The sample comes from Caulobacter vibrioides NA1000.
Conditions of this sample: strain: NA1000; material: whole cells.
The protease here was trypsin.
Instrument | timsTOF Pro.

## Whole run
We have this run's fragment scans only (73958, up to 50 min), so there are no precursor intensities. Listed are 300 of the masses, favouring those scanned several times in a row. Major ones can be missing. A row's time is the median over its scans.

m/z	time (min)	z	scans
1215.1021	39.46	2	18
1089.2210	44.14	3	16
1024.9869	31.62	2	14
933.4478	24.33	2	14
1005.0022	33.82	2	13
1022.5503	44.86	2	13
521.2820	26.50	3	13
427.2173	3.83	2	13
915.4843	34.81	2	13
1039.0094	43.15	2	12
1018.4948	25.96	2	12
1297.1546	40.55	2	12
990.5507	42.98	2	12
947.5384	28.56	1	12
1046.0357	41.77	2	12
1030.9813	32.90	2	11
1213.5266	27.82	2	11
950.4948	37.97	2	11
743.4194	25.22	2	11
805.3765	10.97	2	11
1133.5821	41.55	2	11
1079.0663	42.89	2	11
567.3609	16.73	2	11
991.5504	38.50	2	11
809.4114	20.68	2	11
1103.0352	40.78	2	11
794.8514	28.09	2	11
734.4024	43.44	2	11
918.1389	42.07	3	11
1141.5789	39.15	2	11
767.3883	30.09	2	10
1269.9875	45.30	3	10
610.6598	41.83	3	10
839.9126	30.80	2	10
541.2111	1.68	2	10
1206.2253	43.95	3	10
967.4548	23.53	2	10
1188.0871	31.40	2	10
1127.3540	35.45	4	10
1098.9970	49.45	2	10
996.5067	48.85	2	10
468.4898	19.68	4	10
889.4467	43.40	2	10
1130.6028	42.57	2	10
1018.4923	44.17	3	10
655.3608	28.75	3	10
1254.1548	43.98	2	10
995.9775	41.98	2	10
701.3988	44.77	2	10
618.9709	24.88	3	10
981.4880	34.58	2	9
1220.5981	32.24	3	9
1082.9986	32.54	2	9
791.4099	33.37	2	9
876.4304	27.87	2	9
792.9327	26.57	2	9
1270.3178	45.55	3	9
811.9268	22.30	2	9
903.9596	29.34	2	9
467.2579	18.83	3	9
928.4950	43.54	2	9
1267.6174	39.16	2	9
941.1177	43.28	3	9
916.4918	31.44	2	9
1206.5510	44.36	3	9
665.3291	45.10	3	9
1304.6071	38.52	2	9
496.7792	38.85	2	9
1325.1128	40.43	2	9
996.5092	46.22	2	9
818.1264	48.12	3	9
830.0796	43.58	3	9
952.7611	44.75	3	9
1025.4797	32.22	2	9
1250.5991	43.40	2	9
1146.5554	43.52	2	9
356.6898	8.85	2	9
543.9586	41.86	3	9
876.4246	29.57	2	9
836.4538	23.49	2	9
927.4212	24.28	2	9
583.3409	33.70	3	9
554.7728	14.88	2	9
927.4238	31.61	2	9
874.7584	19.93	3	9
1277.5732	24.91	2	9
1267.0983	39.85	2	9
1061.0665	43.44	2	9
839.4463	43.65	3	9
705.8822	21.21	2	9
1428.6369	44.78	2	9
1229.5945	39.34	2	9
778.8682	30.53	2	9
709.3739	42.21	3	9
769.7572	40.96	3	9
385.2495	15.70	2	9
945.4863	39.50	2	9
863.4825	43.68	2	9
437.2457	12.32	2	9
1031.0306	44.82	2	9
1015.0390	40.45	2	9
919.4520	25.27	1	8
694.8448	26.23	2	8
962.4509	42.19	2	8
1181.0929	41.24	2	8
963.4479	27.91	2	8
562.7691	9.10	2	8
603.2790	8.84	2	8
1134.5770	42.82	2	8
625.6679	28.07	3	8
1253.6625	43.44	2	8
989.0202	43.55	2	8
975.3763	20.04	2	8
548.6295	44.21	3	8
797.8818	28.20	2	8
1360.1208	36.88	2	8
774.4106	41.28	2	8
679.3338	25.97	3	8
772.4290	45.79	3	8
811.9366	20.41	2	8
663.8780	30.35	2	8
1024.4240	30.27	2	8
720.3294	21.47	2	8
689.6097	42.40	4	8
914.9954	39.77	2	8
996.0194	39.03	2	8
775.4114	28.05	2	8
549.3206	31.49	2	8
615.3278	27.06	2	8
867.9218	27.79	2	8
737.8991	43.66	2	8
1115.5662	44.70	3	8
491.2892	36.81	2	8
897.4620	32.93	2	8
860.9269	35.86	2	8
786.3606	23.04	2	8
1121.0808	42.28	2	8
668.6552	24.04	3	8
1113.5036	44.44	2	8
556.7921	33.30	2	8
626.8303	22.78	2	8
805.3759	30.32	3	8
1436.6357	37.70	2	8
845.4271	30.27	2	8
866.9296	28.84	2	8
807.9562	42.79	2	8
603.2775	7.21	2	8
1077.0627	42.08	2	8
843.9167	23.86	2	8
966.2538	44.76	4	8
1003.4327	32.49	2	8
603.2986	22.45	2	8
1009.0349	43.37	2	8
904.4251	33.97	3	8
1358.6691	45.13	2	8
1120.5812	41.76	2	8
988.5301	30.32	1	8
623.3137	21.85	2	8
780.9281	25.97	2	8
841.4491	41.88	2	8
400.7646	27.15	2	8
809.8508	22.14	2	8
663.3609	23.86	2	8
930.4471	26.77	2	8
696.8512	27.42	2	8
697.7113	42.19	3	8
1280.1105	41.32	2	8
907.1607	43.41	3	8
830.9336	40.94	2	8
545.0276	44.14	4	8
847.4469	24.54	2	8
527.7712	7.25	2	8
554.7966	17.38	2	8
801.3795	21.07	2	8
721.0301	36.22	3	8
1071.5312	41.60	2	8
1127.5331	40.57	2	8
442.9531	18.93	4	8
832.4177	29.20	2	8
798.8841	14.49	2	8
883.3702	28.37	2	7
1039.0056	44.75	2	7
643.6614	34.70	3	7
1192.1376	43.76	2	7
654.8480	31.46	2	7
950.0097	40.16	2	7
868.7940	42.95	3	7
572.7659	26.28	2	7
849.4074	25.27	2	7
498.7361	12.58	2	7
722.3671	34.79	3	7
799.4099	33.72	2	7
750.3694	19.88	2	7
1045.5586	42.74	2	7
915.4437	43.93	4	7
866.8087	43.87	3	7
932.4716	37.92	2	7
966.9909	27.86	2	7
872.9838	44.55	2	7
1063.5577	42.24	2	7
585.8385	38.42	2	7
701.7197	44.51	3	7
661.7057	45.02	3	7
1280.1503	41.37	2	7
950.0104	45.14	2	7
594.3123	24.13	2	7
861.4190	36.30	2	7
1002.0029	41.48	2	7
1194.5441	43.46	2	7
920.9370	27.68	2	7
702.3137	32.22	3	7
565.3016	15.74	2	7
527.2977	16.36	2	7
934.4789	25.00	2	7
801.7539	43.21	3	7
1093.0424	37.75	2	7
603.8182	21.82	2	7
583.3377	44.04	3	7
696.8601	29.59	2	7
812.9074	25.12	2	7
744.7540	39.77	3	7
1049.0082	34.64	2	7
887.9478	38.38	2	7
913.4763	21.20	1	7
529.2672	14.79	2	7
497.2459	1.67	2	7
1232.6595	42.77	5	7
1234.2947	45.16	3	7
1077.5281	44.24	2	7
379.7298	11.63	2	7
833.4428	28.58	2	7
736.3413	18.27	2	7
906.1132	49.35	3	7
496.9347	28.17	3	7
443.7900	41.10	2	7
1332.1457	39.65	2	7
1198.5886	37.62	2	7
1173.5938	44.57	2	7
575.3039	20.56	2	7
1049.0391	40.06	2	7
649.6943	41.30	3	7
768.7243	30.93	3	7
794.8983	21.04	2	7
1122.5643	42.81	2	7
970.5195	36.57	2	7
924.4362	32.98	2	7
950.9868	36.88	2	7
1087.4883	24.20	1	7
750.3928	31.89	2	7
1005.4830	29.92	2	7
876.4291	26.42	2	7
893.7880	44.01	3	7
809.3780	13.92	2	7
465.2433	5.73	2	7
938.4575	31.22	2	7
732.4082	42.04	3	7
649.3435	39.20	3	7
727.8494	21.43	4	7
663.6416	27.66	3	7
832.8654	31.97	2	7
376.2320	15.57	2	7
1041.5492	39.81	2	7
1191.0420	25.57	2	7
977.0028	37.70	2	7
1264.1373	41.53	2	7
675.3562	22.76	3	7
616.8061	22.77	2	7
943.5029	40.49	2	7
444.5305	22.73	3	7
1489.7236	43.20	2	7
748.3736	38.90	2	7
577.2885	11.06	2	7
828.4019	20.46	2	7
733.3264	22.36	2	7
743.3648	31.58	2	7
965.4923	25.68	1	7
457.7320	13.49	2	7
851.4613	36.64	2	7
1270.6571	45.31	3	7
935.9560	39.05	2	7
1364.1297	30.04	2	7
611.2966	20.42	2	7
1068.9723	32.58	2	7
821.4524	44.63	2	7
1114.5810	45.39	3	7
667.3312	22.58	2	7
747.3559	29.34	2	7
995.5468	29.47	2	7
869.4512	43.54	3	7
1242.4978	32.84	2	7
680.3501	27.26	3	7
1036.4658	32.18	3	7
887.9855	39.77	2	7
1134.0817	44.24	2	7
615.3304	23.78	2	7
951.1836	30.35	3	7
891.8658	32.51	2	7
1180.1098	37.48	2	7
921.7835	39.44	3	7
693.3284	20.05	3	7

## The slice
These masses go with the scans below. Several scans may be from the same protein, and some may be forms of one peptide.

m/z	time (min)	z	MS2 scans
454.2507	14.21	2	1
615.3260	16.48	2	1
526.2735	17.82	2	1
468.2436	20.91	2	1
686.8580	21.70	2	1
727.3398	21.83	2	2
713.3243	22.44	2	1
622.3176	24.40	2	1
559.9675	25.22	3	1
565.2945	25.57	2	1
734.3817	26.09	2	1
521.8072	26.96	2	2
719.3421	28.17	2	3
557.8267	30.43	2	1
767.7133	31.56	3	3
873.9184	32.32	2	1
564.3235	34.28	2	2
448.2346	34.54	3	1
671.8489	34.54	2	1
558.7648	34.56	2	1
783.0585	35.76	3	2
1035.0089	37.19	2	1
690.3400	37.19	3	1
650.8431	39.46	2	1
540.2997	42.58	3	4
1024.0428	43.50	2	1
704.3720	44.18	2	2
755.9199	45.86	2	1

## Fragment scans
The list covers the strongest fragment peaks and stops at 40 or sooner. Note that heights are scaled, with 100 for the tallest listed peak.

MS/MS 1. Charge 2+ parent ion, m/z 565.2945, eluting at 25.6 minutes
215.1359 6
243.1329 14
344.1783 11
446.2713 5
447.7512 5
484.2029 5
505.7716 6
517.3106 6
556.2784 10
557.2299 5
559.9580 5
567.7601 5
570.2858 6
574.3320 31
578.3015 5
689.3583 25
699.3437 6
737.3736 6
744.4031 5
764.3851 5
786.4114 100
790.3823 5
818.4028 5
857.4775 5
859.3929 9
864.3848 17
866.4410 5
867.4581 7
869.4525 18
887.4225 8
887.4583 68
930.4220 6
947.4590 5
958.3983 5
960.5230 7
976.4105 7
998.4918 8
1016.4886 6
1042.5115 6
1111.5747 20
Best match: IETPDGASLAR - very strong
Fragment matches: 786.4114 y8, 887.4583 y9, 574.3320 y6, 689.3583 y7, 869.4525 y9-H2O, 243.1329 b2, 344.1783 b3, 998.4918 y10-H2O, 517.3106 y5, 1016.4886 y10, 215.1359 a2, 446.2713 y4

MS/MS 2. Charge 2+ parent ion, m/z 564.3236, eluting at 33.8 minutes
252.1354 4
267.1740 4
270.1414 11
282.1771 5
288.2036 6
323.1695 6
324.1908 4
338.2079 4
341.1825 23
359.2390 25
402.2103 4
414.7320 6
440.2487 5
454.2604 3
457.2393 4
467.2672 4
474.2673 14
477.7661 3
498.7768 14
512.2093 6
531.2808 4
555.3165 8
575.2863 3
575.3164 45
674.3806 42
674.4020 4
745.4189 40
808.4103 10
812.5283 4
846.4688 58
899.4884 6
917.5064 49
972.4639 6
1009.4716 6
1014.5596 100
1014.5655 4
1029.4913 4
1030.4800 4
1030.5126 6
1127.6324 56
Best match: LPATAVTDALR - very strong
Fragment matches: 1014.5596 y10, 846.4688 y8, 917.5064 y9, 575.3164 y5, 674.3806 y6, 745.4189 y7, 359.2390 y3, 341.1825 internal PATA, 474.2673 y4, 498.7768 y10-H2O++, 555.3165 p-H2O++, 899.4884 y9-H2O, 288.2036 y2, 414.7320 y8-H2O++, 282.1771 b3, 440.2487 internal PATAV, 457.2393 y4-NH3, 454.2604 b5

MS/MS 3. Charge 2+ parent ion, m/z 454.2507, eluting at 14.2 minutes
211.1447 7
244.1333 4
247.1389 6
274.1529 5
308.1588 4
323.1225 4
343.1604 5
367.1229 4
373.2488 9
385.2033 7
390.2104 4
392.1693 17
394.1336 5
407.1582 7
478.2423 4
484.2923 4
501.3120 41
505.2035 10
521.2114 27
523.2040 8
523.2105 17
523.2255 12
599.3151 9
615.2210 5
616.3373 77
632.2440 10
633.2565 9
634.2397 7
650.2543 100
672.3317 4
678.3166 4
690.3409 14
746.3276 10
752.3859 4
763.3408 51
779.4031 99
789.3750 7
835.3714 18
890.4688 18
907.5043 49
Best match: KYDQVVR - very strong
Fragment matches: 779.4031 y6, 616.3373 y5, 501.3120 y4, 373.2488 y3, 599.3151 y5-NH3, 343.1604 internal DQV, 274.1529 b2-H2O, 390.2104 y6++, 484.2923 y4-NH3
Another precursor seems to contribute: AALEEGC(cam)R, 2+, precursor 453.21. Ions: 385.2033 b4, 392.1693 y3, 521.2114 y4, 650.2543 y5, 763.3408 y6

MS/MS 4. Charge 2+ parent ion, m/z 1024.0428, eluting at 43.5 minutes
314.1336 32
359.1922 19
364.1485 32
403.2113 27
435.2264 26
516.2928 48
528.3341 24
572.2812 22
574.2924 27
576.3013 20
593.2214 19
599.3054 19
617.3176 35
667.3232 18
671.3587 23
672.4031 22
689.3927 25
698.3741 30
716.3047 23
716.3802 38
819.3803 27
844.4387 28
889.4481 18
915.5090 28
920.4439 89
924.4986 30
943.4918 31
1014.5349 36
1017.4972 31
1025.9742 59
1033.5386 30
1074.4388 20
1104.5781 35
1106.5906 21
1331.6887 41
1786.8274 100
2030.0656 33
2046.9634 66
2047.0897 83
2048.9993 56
Best match: TTEVSVVQVALTSDTLPMR - strong
Fragment matches: 920.4439 y8, 516.2928 y4, 1331.6887 y12, 716.3802 b7, 1014.5349 b10, 617.3176 b6, 1104.5781 y10, 314.1336 b3-H2O, 943.4918 b9, 698.3741 b7-H2O, 1033.5386 y9, 844.4387 b8, 915.5090 a9, 403.2113 y3, 599.3054 b6-H2O

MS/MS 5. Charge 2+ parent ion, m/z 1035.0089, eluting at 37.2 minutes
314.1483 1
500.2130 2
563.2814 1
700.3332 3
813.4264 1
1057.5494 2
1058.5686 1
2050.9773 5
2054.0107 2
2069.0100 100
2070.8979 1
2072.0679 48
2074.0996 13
Best match: NAQGEIDNAVMLLHGTGGSGK - strong
Fragment matches: 2069.0100 p, 500.2130 b5, 1057.5494 y11, 314.1483 b3, 813.4264 y9, 563.2814 y7

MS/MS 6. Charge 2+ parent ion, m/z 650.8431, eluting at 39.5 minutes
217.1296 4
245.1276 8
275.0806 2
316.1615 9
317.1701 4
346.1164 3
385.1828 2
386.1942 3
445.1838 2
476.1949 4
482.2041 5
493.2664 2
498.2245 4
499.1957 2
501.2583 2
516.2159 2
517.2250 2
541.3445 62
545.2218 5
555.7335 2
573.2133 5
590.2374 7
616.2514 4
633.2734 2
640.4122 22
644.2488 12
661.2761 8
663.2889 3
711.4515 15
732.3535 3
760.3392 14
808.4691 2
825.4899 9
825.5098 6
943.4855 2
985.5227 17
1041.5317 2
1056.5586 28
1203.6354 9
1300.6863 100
Best match: PFAC(cam)NAVPLVGR - very strong
Fragment matches: 1300.6863 p, 541.3445 y5, 1056.5586 y10, 640.4122 y6, 985.5227 y9, 711.4515 y7, 760.3392 b7, 644.2488 b6-NH3, 825.4899 y8, 1203.6354 y11, 316.1615 b3, 661.2761 b6, 245.1276 b2, 590.2374 b5, 573.2133 b5-NH3, 217.1296 a2, 476.1949 b4, 346.1164 internal AC(cam)N, 808.4691 y8-NH3, 445.1838 internal C(cam)NAV, 493.2664 y9++, 275.0806 internal C(cam)N

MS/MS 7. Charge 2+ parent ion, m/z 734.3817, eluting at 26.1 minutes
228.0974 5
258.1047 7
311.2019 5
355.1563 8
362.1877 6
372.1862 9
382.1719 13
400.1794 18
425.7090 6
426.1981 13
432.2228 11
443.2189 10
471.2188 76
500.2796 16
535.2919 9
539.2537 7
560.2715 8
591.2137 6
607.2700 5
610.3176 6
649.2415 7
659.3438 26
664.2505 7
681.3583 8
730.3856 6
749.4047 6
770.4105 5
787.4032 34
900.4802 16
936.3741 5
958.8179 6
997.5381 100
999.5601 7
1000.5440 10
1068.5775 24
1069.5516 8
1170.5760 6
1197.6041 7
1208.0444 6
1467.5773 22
Best match: AAGAEAPIGAVQAGER - very strong
Fragment matches: 997.5381 y10, 471.2188 b6, 787.4032 y8, 659.3438 y6, 1068.5775 y11, 400.1794 b5, 900.4802 y9, 382.1719 b5-H2O, 432.2228 y4, 372.1862 a5, 560.2715 y5, 681.3583 b8, 1197.6041 y12, 730.3856 y7

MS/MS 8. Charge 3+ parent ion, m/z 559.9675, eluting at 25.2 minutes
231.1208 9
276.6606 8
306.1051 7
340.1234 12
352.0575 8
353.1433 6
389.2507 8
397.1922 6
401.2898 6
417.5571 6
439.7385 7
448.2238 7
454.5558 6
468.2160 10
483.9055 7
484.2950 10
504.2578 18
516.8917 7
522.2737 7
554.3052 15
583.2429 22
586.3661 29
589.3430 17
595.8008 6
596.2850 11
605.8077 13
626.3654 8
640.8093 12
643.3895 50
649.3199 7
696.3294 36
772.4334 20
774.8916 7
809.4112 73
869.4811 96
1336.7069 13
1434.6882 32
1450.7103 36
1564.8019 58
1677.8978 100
Best match: ILDKHSDPEGNALLR - very strong
Fragment matches: 1677.8978 p, 869.4811 y8, 809.4112 b7, 1564.8019 y14, 643.3895 y6, 1434.6882 y13-NH3, 586.3661 y5, 772.4334 y7, 589.3430 b5-H2O, 1336.7069 y12, 340.1234 internal HSD, 596.2850 y11-NH3++, 626.3654 y6-NH3, 522.2737 y14+++, 595.8008 y11-H2O++, 401.2898 y3

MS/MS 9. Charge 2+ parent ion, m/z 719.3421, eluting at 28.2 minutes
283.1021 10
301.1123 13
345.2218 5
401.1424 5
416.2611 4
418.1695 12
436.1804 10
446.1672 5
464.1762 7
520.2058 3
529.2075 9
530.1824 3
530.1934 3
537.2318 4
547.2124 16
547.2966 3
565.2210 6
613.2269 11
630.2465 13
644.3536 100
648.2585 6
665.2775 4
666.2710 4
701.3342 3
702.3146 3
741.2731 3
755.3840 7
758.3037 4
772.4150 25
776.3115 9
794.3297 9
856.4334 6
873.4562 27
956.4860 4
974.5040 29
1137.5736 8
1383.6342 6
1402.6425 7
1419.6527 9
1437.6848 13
Best match: EGNYTTQPMAGLR - very strong
Fragment matches: 644.3536 y6, 974.5040 y9, 873.4562 y8, 772.4150 y7, 547.2124 b5-H2O, 301.1123 b3, 283.1021 b3-H2O, 436.1804 a4, 776.3115 b7-H2O, 794.3297 b7, 1137.5736 y10, 464.1762 b4, 755.3840 y7-NH3, 648.2585 b6-H2O, 856.4334 y8-NH3, 565.2210 b5, 345.2218 y3, 446.1672 b4-H2O, 666.2710 b6, 956.4860 y9-H2O, 537.2318 a5, 416.2611 y4, 547.2966 y5

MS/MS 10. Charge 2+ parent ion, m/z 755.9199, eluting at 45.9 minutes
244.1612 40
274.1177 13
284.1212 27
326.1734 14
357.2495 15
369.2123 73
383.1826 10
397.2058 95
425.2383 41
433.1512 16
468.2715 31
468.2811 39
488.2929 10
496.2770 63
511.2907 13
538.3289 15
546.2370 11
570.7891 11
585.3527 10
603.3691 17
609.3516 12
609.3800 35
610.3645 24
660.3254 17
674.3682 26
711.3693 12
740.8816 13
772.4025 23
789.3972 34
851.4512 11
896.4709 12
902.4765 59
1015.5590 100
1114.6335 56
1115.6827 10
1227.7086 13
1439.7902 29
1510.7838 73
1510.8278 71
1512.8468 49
Best match: APDLVILDWMLPK - very strong
Fragment matches: 1015.5590 y8, 397.2058 b4, 369.2123 a4, 1510.8278 p, 496.2770 b5, 902.4765 y7, 1114.6335 y9, 425.2383 internal PDLV, 244.1612 y2, 468.2811 a5, 789.3972 y6, 1439.7902 y12, 284.1212 b3, 674.3682 y5, 433.1512 internal DWM, 357.2495 y3, 1227.7086 y10, 609.3516 b6, 546.2370 internal LDWM, 488.2929 y4

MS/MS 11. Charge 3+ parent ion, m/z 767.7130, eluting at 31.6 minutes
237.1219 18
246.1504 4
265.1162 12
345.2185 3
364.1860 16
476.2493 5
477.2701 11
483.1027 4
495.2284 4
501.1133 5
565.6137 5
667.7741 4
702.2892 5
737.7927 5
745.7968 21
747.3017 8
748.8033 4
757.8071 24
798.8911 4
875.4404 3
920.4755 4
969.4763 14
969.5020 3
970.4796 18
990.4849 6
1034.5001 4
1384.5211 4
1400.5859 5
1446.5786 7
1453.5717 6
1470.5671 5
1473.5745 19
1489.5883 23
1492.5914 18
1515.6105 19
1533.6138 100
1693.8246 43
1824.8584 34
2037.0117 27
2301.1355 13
Best match: TYVIMPDNIGHGGSSKPSDGLR - strong
Fragment matches: 1693.8246 y17, 1824.8584 y18, 2037.0117 y20, 237.1219 a2, 364.1860 b3, 969.4763 y19++, 2301.1355 p, 265.1162 b2, 477.2701 b4, 798.8911 y16++

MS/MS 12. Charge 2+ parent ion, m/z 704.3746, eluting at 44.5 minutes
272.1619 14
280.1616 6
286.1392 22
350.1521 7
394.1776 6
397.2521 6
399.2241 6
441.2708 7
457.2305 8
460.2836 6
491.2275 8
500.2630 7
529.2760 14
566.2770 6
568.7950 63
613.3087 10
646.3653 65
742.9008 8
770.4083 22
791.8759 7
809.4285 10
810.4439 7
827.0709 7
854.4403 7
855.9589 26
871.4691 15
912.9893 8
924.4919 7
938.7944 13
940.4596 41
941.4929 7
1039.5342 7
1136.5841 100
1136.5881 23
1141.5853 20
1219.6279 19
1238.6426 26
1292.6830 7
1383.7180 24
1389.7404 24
Best match: VATPVMYWLTAR - very strong
Fragment matches: 646.3653 y5, 568.7950 y9++, 940.4596 y7, 1136.5881 y9, 1219.6279 y10-H2O, 272.1619 b3, 809.4285 y6, 491.2275 internal PVMY, 1039.5342 y8, 394.1776 internal VMY, 460.2836 y4
Another precursor seems to contribute: DGLILDVIEAAQTPSDAKPR, 3+, precursor 703.71. Ions: 286.1392 b3, 399.2241 b4, 770.4083 y7, 1141.5853 y11, 1383.7180 y13

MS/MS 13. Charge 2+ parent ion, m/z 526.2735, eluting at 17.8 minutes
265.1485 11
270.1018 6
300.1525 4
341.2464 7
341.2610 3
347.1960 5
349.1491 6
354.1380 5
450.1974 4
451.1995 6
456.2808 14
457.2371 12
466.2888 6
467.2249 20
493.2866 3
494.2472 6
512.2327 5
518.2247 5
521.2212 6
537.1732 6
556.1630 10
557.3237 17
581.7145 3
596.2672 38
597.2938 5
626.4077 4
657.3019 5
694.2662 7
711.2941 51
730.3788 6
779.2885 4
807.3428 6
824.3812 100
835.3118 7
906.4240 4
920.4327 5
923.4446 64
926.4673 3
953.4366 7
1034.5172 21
Best match: KVLDEYER - very strong
Fragment matches: 824.3812 y6, 923.4446 y7, 711.2941 y5, 596.2672 y4, 467.2249 y3, 456.2808 b4, 694.2662 y5-NH3, 730.3788 b6-H2O, 807.3428 y6-NH3, 521.2212 internal LDEY, 450.1974 y3-NH3, 906.4240 y7-NH3

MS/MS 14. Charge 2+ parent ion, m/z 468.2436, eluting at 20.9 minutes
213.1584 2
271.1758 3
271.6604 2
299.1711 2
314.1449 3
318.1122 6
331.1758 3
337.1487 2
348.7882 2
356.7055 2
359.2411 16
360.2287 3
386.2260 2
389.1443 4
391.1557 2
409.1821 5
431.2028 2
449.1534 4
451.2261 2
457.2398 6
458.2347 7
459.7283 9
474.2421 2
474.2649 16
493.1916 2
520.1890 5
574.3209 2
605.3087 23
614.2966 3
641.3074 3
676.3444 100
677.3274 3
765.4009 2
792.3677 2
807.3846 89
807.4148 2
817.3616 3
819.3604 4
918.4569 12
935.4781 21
Best match: KMAMDAIR - very strong
Fragment matches: 676.3444 y6, 807.3846 y7, 605.3087 y5, 935.4781 p, 359.2411 y3, 474.2649 y4, 459.7283 p-NH3++, 457.2398 y4-NH3, 318.1122 internal AMD, 449.1534 internal MAMD, 331.1758 b3, 271.1758 y2-NH3

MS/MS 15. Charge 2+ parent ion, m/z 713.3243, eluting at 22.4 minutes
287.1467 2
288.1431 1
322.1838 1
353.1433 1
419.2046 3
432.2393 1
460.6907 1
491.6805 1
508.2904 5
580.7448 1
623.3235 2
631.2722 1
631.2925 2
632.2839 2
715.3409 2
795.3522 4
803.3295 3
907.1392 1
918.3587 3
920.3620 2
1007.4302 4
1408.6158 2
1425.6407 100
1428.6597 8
Best match: FRDPDGDDYAVR - strong
Fragment matches: 1425.6407 p, 508.2904 y4, 1007.4302 y9, 795.3522 y7, 918.3587 b8, 803.3295 b7, 419.2046 b3, 623.3235 y5, 631.2925 b5, 287.1467 b2-NH3, 631.2722 y11-NH3++

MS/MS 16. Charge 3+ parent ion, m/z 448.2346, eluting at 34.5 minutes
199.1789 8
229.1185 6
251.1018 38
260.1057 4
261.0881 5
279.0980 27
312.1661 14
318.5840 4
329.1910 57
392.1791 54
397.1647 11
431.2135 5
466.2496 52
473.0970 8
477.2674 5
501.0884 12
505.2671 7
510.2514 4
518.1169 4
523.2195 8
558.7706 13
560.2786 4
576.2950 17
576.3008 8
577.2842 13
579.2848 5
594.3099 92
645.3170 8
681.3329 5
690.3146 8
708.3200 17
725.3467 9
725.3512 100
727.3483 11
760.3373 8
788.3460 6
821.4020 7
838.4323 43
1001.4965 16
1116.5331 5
Best match: LLDYLMQHPGR - very strong
Fragment matches: 725.3512 y6, 594.3099 y5, 329.1910 y3, 392.1791 internal LDY, 466.2496 y4, 838.4323 y7, 251.1018 internal DY-CO, 279.0980 internal DY, 708.3200 y6-NH3, 1001.4965 y8, 312.1661 y3-NH3, 577.2842 y5-NH3, 558.7706 y9++, 397.1647 internal MQH, 523.2195 internal DYLM, 199.1789 a2, 505.2671 b4, 821.4020 y7-NH3, 229.1185 internal LD, 477.2674 a4, 1116.5331 y9, 260.1057 internal MQ, 510.2514 internal LMQH

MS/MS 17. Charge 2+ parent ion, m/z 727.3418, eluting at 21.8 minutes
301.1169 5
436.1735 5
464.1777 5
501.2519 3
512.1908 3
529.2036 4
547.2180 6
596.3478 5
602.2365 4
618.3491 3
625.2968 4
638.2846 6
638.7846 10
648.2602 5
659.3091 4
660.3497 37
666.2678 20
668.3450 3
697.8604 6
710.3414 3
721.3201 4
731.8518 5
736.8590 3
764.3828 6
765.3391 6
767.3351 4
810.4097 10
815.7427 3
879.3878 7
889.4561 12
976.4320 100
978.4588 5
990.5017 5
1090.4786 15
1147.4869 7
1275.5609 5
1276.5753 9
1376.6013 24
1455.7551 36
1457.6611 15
Compared with scan 9, the neutral mass is about 16.00 Da heavier. The peaks in common include scan 9's b3, b4 and b6. Moved by the same mass: scan 9's y6 to 660.3497, y8 to 889.4561, y9 to 990.5017.
Best match: EGNYTTQPM(ox)AGLR - strong
Fragment matches: 660.3497 y6, 666.2678 b6, 889.4561 y8, 547.2180 b5-H2O, 648.2602 b6-H2O, 464.1777 b4, 301.1169 b3, 990.5017 y9, 596.3478 y6-CH4SO

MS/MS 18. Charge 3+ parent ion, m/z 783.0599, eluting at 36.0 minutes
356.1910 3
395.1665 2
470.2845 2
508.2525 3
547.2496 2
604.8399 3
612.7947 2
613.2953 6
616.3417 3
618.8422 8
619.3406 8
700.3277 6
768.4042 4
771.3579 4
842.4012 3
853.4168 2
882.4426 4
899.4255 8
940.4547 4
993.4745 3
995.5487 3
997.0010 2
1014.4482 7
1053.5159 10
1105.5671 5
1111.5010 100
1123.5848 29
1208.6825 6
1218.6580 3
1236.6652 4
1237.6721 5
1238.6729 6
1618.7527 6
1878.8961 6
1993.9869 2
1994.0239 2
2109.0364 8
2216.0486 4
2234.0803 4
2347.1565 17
Best match: IQNLFIHQELPN(deam)GAASTYSSR - very strong
Fragment matches: 1111.5010 y11, 1123.5848 b9, 2347.1565 p, 1053.5159 y19++, 619.3406 b10++ iso1, 899.4255 y9, 618.8422 b10++, 1014.4482 y10, 700.3277 y6, 1208.6825 a10, 613.2953 y5, 1238.6729 b10 iso2, 1618.7527 y15, 1878.8961 y17, 1237.6721 b10 iso1, 1105.5671 b9-H2O, 1236.6652 b10, 2216.0486 y20-H2O, 771.3579 y7, 2234.0803 y20, 1218.6580 b10-H2O, 356.1910 b3, 842.4012 y8, 616.3417 b5, 508.2525 internal IHQE, 395.1665 internal HQE, 547.2496 y11-H2O++, 612.7947 y12++

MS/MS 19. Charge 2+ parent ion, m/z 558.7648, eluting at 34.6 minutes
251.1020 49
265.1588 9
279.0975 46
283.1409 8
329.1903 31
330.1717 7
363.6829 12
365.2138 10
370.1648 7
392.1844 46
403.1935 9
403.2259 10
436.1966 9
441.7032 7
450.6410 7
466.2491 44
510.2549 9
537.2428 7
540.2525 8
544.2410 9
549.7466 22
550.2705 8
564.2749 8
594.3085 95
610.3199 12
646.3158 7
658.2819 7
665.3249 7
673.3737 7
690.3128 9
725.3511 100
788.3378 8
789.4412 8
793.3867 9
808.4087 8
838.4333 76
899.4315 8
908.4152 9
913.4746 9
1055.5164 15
Relative to scan 16, this peptide measures about 226.17 Da lighter. Recurring here: scan 16's y3, y4, y5, y6 and y7. Moved by the same mass: scan 16's b4 to 279.0975 (b2 here).
Best match: DYLMQHPGR - very strong
Fragment matches: 725.3511 y6, 594.3085 y5, 838.4333 y7, 251.1020 a2, 392.1844 b3, 279.0975 b2, 466.2491 y4, 329.1903 y3, 788.3378 b6

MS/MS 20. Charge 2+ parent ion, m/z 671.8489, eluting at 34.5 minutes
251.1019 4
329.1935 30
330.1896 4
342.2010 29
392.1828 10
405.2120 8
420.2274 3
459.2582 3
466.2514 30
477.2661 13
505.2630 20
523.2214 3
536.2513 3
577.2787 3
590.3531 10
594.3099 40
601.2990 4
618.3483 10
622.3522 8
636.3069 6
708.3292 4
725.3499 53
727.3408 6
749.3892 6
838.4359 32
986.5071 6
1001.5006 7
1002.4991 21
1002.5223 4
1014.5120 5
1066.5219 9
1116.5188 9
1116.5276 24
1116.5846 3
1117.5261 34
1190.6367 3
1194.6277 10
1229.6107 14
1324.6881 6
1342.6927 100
The same neutral mass as scan 16, in a different charge state and at about the same time. The peaks in common include scan 16's b4, y3, y4, y5, y6, y7, y8 and y9.
Best match: LLDYLMQHPGR - very strong
Fragment matches: 1342.6927 p, 725.3499 y6, 594.3099 y5, 838.4359 y7, 466.2514 y4, 329.1935 y3, 342.2010 b3, 1116.5276 y9, 505.2630 b4, 1229.6107 y10, 392.1828 internal LDY, 618.3483 b5, 590.3531 a5, 1001.5006 y8, 986.5071 a8, 749.3892 b6, 1014.5120 b8, 708.3292 y6-NH3, 523.2214 internal DYLM, 577.2787 y5-NH3, 536.2513 internal YLMQ

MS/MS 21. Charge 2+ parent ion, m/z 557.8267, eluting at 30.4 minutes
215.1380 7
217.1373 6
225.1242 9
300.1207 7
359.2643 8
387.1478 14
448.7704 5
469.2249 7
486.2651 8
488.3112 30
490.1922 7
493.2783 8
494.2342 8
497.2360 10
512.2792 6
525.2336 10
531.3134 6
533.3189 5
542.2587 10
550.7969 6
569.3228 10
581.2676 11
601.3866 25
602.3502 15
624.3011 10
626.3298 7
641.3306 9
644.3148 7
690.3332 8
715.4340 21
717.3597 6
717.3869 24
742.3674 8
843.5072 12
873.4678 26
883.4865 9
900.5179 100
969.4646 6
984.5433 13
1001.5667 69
Best match: ITGQNLEVLK - very strong
Fragment matches: 900.5179 y8, 1001.5667 y9, 488.3112 y4, 601.3866 y5, 715.4340 y6, 984.5433 y9-NH3, 843.5072 y7, 497.2360 b5-NH3, 883.4865 y8-NH3, 359.2643 y3, 215.1380 b2

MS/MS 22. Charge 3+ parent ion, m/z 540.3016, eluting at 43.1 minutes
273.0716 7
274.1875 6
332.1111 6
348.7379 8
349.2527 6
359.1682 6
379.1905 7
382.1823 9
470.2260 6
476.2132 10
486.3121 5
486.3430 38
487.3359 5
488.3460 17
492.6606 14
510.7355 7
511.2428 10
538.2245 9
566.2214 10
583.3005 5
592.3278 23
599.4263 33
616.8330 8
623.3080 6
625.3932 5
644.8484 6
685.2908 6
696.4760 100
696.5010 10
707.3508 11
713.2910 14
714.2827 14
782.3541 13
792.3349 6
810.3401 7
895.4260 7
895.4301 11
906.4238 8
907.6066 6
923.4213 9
Best match: SEDPHFPIPIVIVR - very strong
Fragment matches: 696.4760 y6, 486.3430 y4, 599.4263 y5, 592.3278 internal PHFPI, 713.2910 b6, 895.4301 a8, 566.2214 b5, 538.2245 a5, 923.4213 b8, 348.7379 y6++, 810.3401 b7, 510.7355 b9++, 332.1111 b3, 274.1875 y2, 685.2908 a6, 792.3349 b7-H2O

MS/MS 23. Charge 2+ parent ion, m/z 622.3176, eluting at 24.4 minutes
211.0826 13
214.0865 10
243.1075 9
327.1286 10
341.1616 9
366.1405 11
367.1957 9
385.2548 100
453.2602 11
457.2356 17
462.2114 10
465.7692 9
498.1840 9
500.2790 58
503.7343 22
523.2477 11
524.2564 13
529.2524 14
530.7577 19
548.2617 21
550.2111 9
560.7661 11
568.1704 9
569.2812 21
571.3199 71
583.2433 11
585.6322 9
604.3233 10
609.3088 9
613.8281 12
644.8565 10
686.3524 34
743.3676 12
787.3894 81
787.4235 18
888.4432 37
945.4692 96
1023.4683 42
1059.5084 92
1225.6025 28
Best match: ALNGTTDADPIR - very strong
Fragment matches: 385.2548 y3, 945.4692 y9, 1059.5084 y10, 787.3894 y7, 571.3199 y5, 500.2790 y4, 888.4432 y8, 686.3524 y6, 457.2356 b5

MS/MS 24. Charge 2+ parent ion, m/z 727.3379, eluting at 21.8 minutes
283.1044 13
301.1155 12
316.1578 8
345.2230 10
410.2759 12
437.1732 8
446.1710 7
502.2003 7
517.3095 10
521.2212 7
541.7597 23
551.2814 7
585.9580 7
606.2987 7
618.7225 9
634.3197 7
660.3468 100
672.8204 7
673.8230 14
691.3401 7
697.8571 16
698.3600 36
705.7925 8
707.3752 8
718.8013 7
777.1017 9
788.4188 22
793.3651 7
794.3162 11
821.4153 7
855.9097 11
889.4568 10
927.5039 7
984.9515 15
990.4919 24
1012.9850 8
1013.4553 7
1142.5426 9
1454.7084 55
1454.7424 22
The same precursor as scan 17 and at about the same time. Recurring here: that scan's b3, y6, y8 and y9.
Best match: EGNYTTQPM(ox)AGLR - very strong
Fragment matches: 660.3468 y6, 990.4919 y9, 788.4188 y7, 283.1044 b3-H2O, 301.1155 b3, 794.3162 b7, 345.2230 y3, 889.4568 y8, 446.1710 b4-H2O, 634.3197 y11++

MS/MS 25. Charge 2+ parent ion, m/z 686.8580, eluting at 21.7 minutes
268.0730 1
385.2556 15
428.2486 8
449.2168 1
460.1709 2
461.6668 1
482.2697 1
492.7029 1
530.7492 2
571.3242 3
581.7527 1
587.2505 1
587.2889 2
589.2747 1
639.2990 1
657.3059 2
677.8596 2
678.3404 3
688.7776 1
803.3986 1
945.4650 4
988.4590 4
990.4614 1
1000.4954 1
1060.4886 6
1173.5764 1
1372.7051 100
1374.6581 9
Against scan 23, this peptide measures about 129.08 Da heavier. Recurring here: that scan's y3, y5 and y9.
Best match: KALN(deam)GTTDADPIR - strong
Fragment matches: 1372.7051 p, 385.2556 y3, 428.2486 b4, 1060.4886 y10, 988.4590 b10, 945.4650 y9, 571.3242 y5, 678.3404 p-NH3++, 587.2889 y11++, 530.7492 y10++, 1173.5764 y11, 482.2697 y4-H2O

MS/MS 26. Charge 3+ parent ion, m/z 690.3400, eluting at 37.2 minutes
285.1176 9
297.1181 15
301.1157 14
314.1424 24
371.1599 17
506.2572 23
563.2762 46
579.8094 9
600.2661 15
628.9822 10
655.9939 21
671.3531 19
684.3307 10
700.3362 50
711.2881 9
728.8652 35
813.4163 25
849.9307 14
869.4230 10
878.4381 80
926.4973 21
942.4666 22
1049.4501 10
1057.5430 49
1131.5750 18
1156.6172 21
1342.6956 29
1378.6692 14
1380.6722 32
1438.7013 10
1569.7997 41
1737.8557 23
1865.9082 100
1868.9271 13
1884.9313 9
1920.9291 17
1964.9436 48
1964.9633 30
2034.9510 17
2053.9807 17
Same neutral mass as scan 5, at another charge and at about the same time. Recurring here: scan 5's b3, y7, y9 and y11.
Best match: NAQGEIDNAVMLLHGTGGSGK - very strong
Fragment matches: 1865.9082 b19, 878.4381 y18++, 700.3362 y8, 1057.5430 y11, 563.2762 y7, 1569.7997 y16, 728.8652 y15++, 813.4163 y9, 314.1424 b3, 506.2572 y6, 1737.8557 y18-H2O, 942.4666 y19++, 926.4973 y10, 1156.6172 y12, 671.3531 y14++, 297.1181 b3-NH3, 301.1157 internal DNA, 849.9307 y17++, 869.4230 y18-H2O++, 1438.7013 y15-H2O, 684.3307 p-H2O+++, 711.2881 b7-NH3

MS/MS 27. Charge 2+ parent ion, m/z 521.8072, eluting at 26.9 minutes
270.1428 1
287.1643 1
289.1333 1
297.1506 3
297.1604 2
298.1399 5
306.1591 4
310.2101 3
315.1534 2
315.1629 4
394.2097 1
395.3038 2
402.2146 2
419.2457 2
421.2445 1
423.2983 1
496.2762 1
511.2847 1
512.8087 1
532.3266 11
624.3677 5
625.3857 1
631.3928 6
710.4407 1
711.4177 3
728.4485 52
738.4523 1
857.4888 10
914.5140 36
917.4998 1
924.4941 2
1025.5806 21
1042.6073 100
Best match: KGEPVLIMR - very strong
Fragment matches: 1042.6073 p, 728.4485 y6, 914.5140 y8, 532.3266 y4, 857.4888 y7, 631.3928 y5, 298.1399 b3-NH3, 624.3677 b6, 315.1629 b3, 306.1591 y2, 310.2101 internal PVL, 711.4177 y6-NH3, 419.2457 y3, 297.1604 b3-H2O, 402.2146 y3-NH3, 394.2097 b4-H2O, 289.1333 y2-NH3, 423.2983 internal PVLI, 511.2847 b5, 512.8087 p-H2O++

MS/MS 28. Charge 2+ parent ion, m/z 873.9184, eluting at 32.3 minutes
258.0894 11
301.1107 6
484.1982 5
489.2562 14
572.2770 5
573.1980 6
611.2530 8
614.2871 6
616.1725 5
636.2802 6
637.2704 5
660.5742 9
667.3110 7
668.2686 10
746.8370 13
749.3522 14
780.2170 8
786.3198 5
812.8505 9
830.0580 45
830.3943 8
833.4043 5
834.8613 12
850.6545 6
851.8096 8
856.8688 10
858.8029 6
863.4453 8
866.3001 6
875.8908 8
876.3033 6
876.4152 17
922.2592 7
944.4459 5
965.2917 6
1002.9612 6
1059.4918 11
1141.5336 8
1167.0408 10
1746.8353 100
Best match: VGVAGDGEEALIM(ox)ANER - weak
Fragment matches: 1746.8353 p, 749.3522 y6, 667.3110 b8-H2O, 636.2802 y5, 572.2770 y5-CH4SO

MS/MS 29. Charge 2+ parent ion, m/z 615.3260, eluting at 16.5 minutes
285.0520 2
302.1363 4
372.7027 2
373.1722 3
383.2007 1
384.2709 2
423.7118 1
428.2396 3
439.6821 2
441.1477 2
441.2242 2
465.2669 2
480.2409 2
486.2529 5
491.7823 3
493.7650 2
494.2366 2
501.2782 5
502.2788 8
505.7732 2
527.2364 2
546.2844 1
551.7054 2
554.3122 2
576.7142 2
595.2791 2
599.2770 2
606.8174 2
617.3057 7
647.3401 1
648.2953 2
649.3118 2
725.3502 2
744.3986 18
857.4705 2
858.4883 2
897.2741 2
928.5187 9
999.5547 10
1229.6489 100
Best match: TEAALKDTPGAR - strong
Fragment matches: 1229.6489 p, 744.3986 y7, 999.5547 y10, 928.5187 y9, 501.2782 y5, 486.2529 b5, 302.1363 b3, 373.1722 b4, 372.7027 y7++, 599.2770 y6-NH3, 606.8174 p-NH3++, 857.4705 y8, 383.2007 y4-NH3

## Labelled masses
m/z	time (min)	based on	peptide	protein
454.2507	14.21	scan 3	KYDQVVR	acrB5
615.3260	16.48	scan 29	TEAALKDTPGAR	acrB5
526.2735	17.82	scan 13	KVLDEYER	acrB5
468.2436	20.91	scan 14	KMAMDAIR	Homoserine O-acetyltransferase (A0A0H3CCS8)
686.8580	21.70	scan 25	KALN(deam)GTTDADPIR	phoB
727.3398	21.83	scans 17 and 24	EGNYTTQPM(ox)AGLR	Homoserine O-acetyltransferase (A0A0H3CCS8)
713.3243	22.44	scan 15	FRDPDGDDYAVR	acrB5
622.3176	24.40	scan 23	ALNGTTDADPIR	phoB
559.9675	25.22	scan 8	ILDKHSDPEGNALLR	acrB5
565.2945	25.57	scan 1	IETPDGASLAR	acrB5
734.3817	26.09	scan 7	AAGAEAPIGAVQAGER	acrB5
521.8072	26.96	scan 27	KGEPVLIMR	YjgP/YjgQ family membrane permease (A0A0H3C867)
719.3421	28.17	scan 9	EGNYTTQPMAGLR	Homoserine O-acetyltransferase (A0A0H3CCS8)
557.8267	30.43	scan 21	ITGQNLEVLK	acrB5
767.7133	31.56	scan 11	TYVIMPDNIGHGGSSKPSDGLR	Homoserine O-acetyltransferase (A0A0H3CCS8)
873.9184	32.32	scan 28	VGVAGDGEEALIM(ox)ANER (uncertain)	phoB, if the peptide is right
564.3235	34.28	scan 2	LPATAVTDALR	acrB5
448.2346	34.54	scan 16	LLDYLMQHPGR	phoB
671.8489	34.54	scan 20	LLDYLMQHPGR	phoB
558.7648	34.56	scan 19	DYLMQHPGR	phoB
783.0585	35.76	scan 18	IQNLFIHQELPN(deam)GAASTYSSR	YjgP/YjgQ family membrane permease (A0A0H3C867)
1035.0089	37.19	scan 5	NAQGEIDNAVMLLHGTGGSGK	Homoserine O-acetyltransferase (A0A0H3CCS8)
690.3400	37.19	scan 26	NAQGEIDNAVMLLHGTGGSGK	Homoserine O-acetyltransferase (A0A0H3CCS8)
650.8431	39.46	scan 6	PFAC(cam)NAVPLVGR	Homoserine O-acetyltransferase (A0A0H3CCS8)
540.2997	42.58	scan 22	SEDPHFPIPIVIVR	acrB5
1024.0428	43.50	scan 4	TTEVSVVQVALTSDTLPMR	acrB5
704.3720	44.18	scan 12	VATPVMYWLTAR	acrB5
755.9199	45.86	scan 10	APDLVILDWMLPK	phoB

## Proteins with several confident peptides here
- Scans 1, 2, 3, 4, 7, 8, 12, 13, 15, 21, 22 and 29: 12 peptides of Cation/multidrug efflux pump acrB5 (acrB5, A0A0H3CCP7). These scans cover residues 37-50, 106-112, 135-153, 199-225, 302-309, 487-501, 560-570, 668-677, 683-694, 742-753 and 1005-1016 of its 1022 residues.
- Scans 5, 6, 9, 11, 14, 17, 24 and 26: 5 peptides of Homoserine O-acetyltransferase (CCNA_03309, A0A0H3CCS8). These scans cover residues 64-84, 107-128, 185-196, 202-209 and 216-228 of its 358 residues.
- Scans 10, 16, 19, 20, 23 and 25: 5 peptides of Phosphate regulon transcriptional regulatory protein PhoB (phoB, A0A0H3C4Z4). These scans cover residues 46-58, 162-172 and 204-216 of its 230 residues. Scan 28 may belong here too.
- Scans 18 and 27: 2 peptides of YjgP/YjgQ family membrane permease (CCNA_01762, A0A0H3C867). These scans cover residues 170-190 and 198-206 of its 379 residues.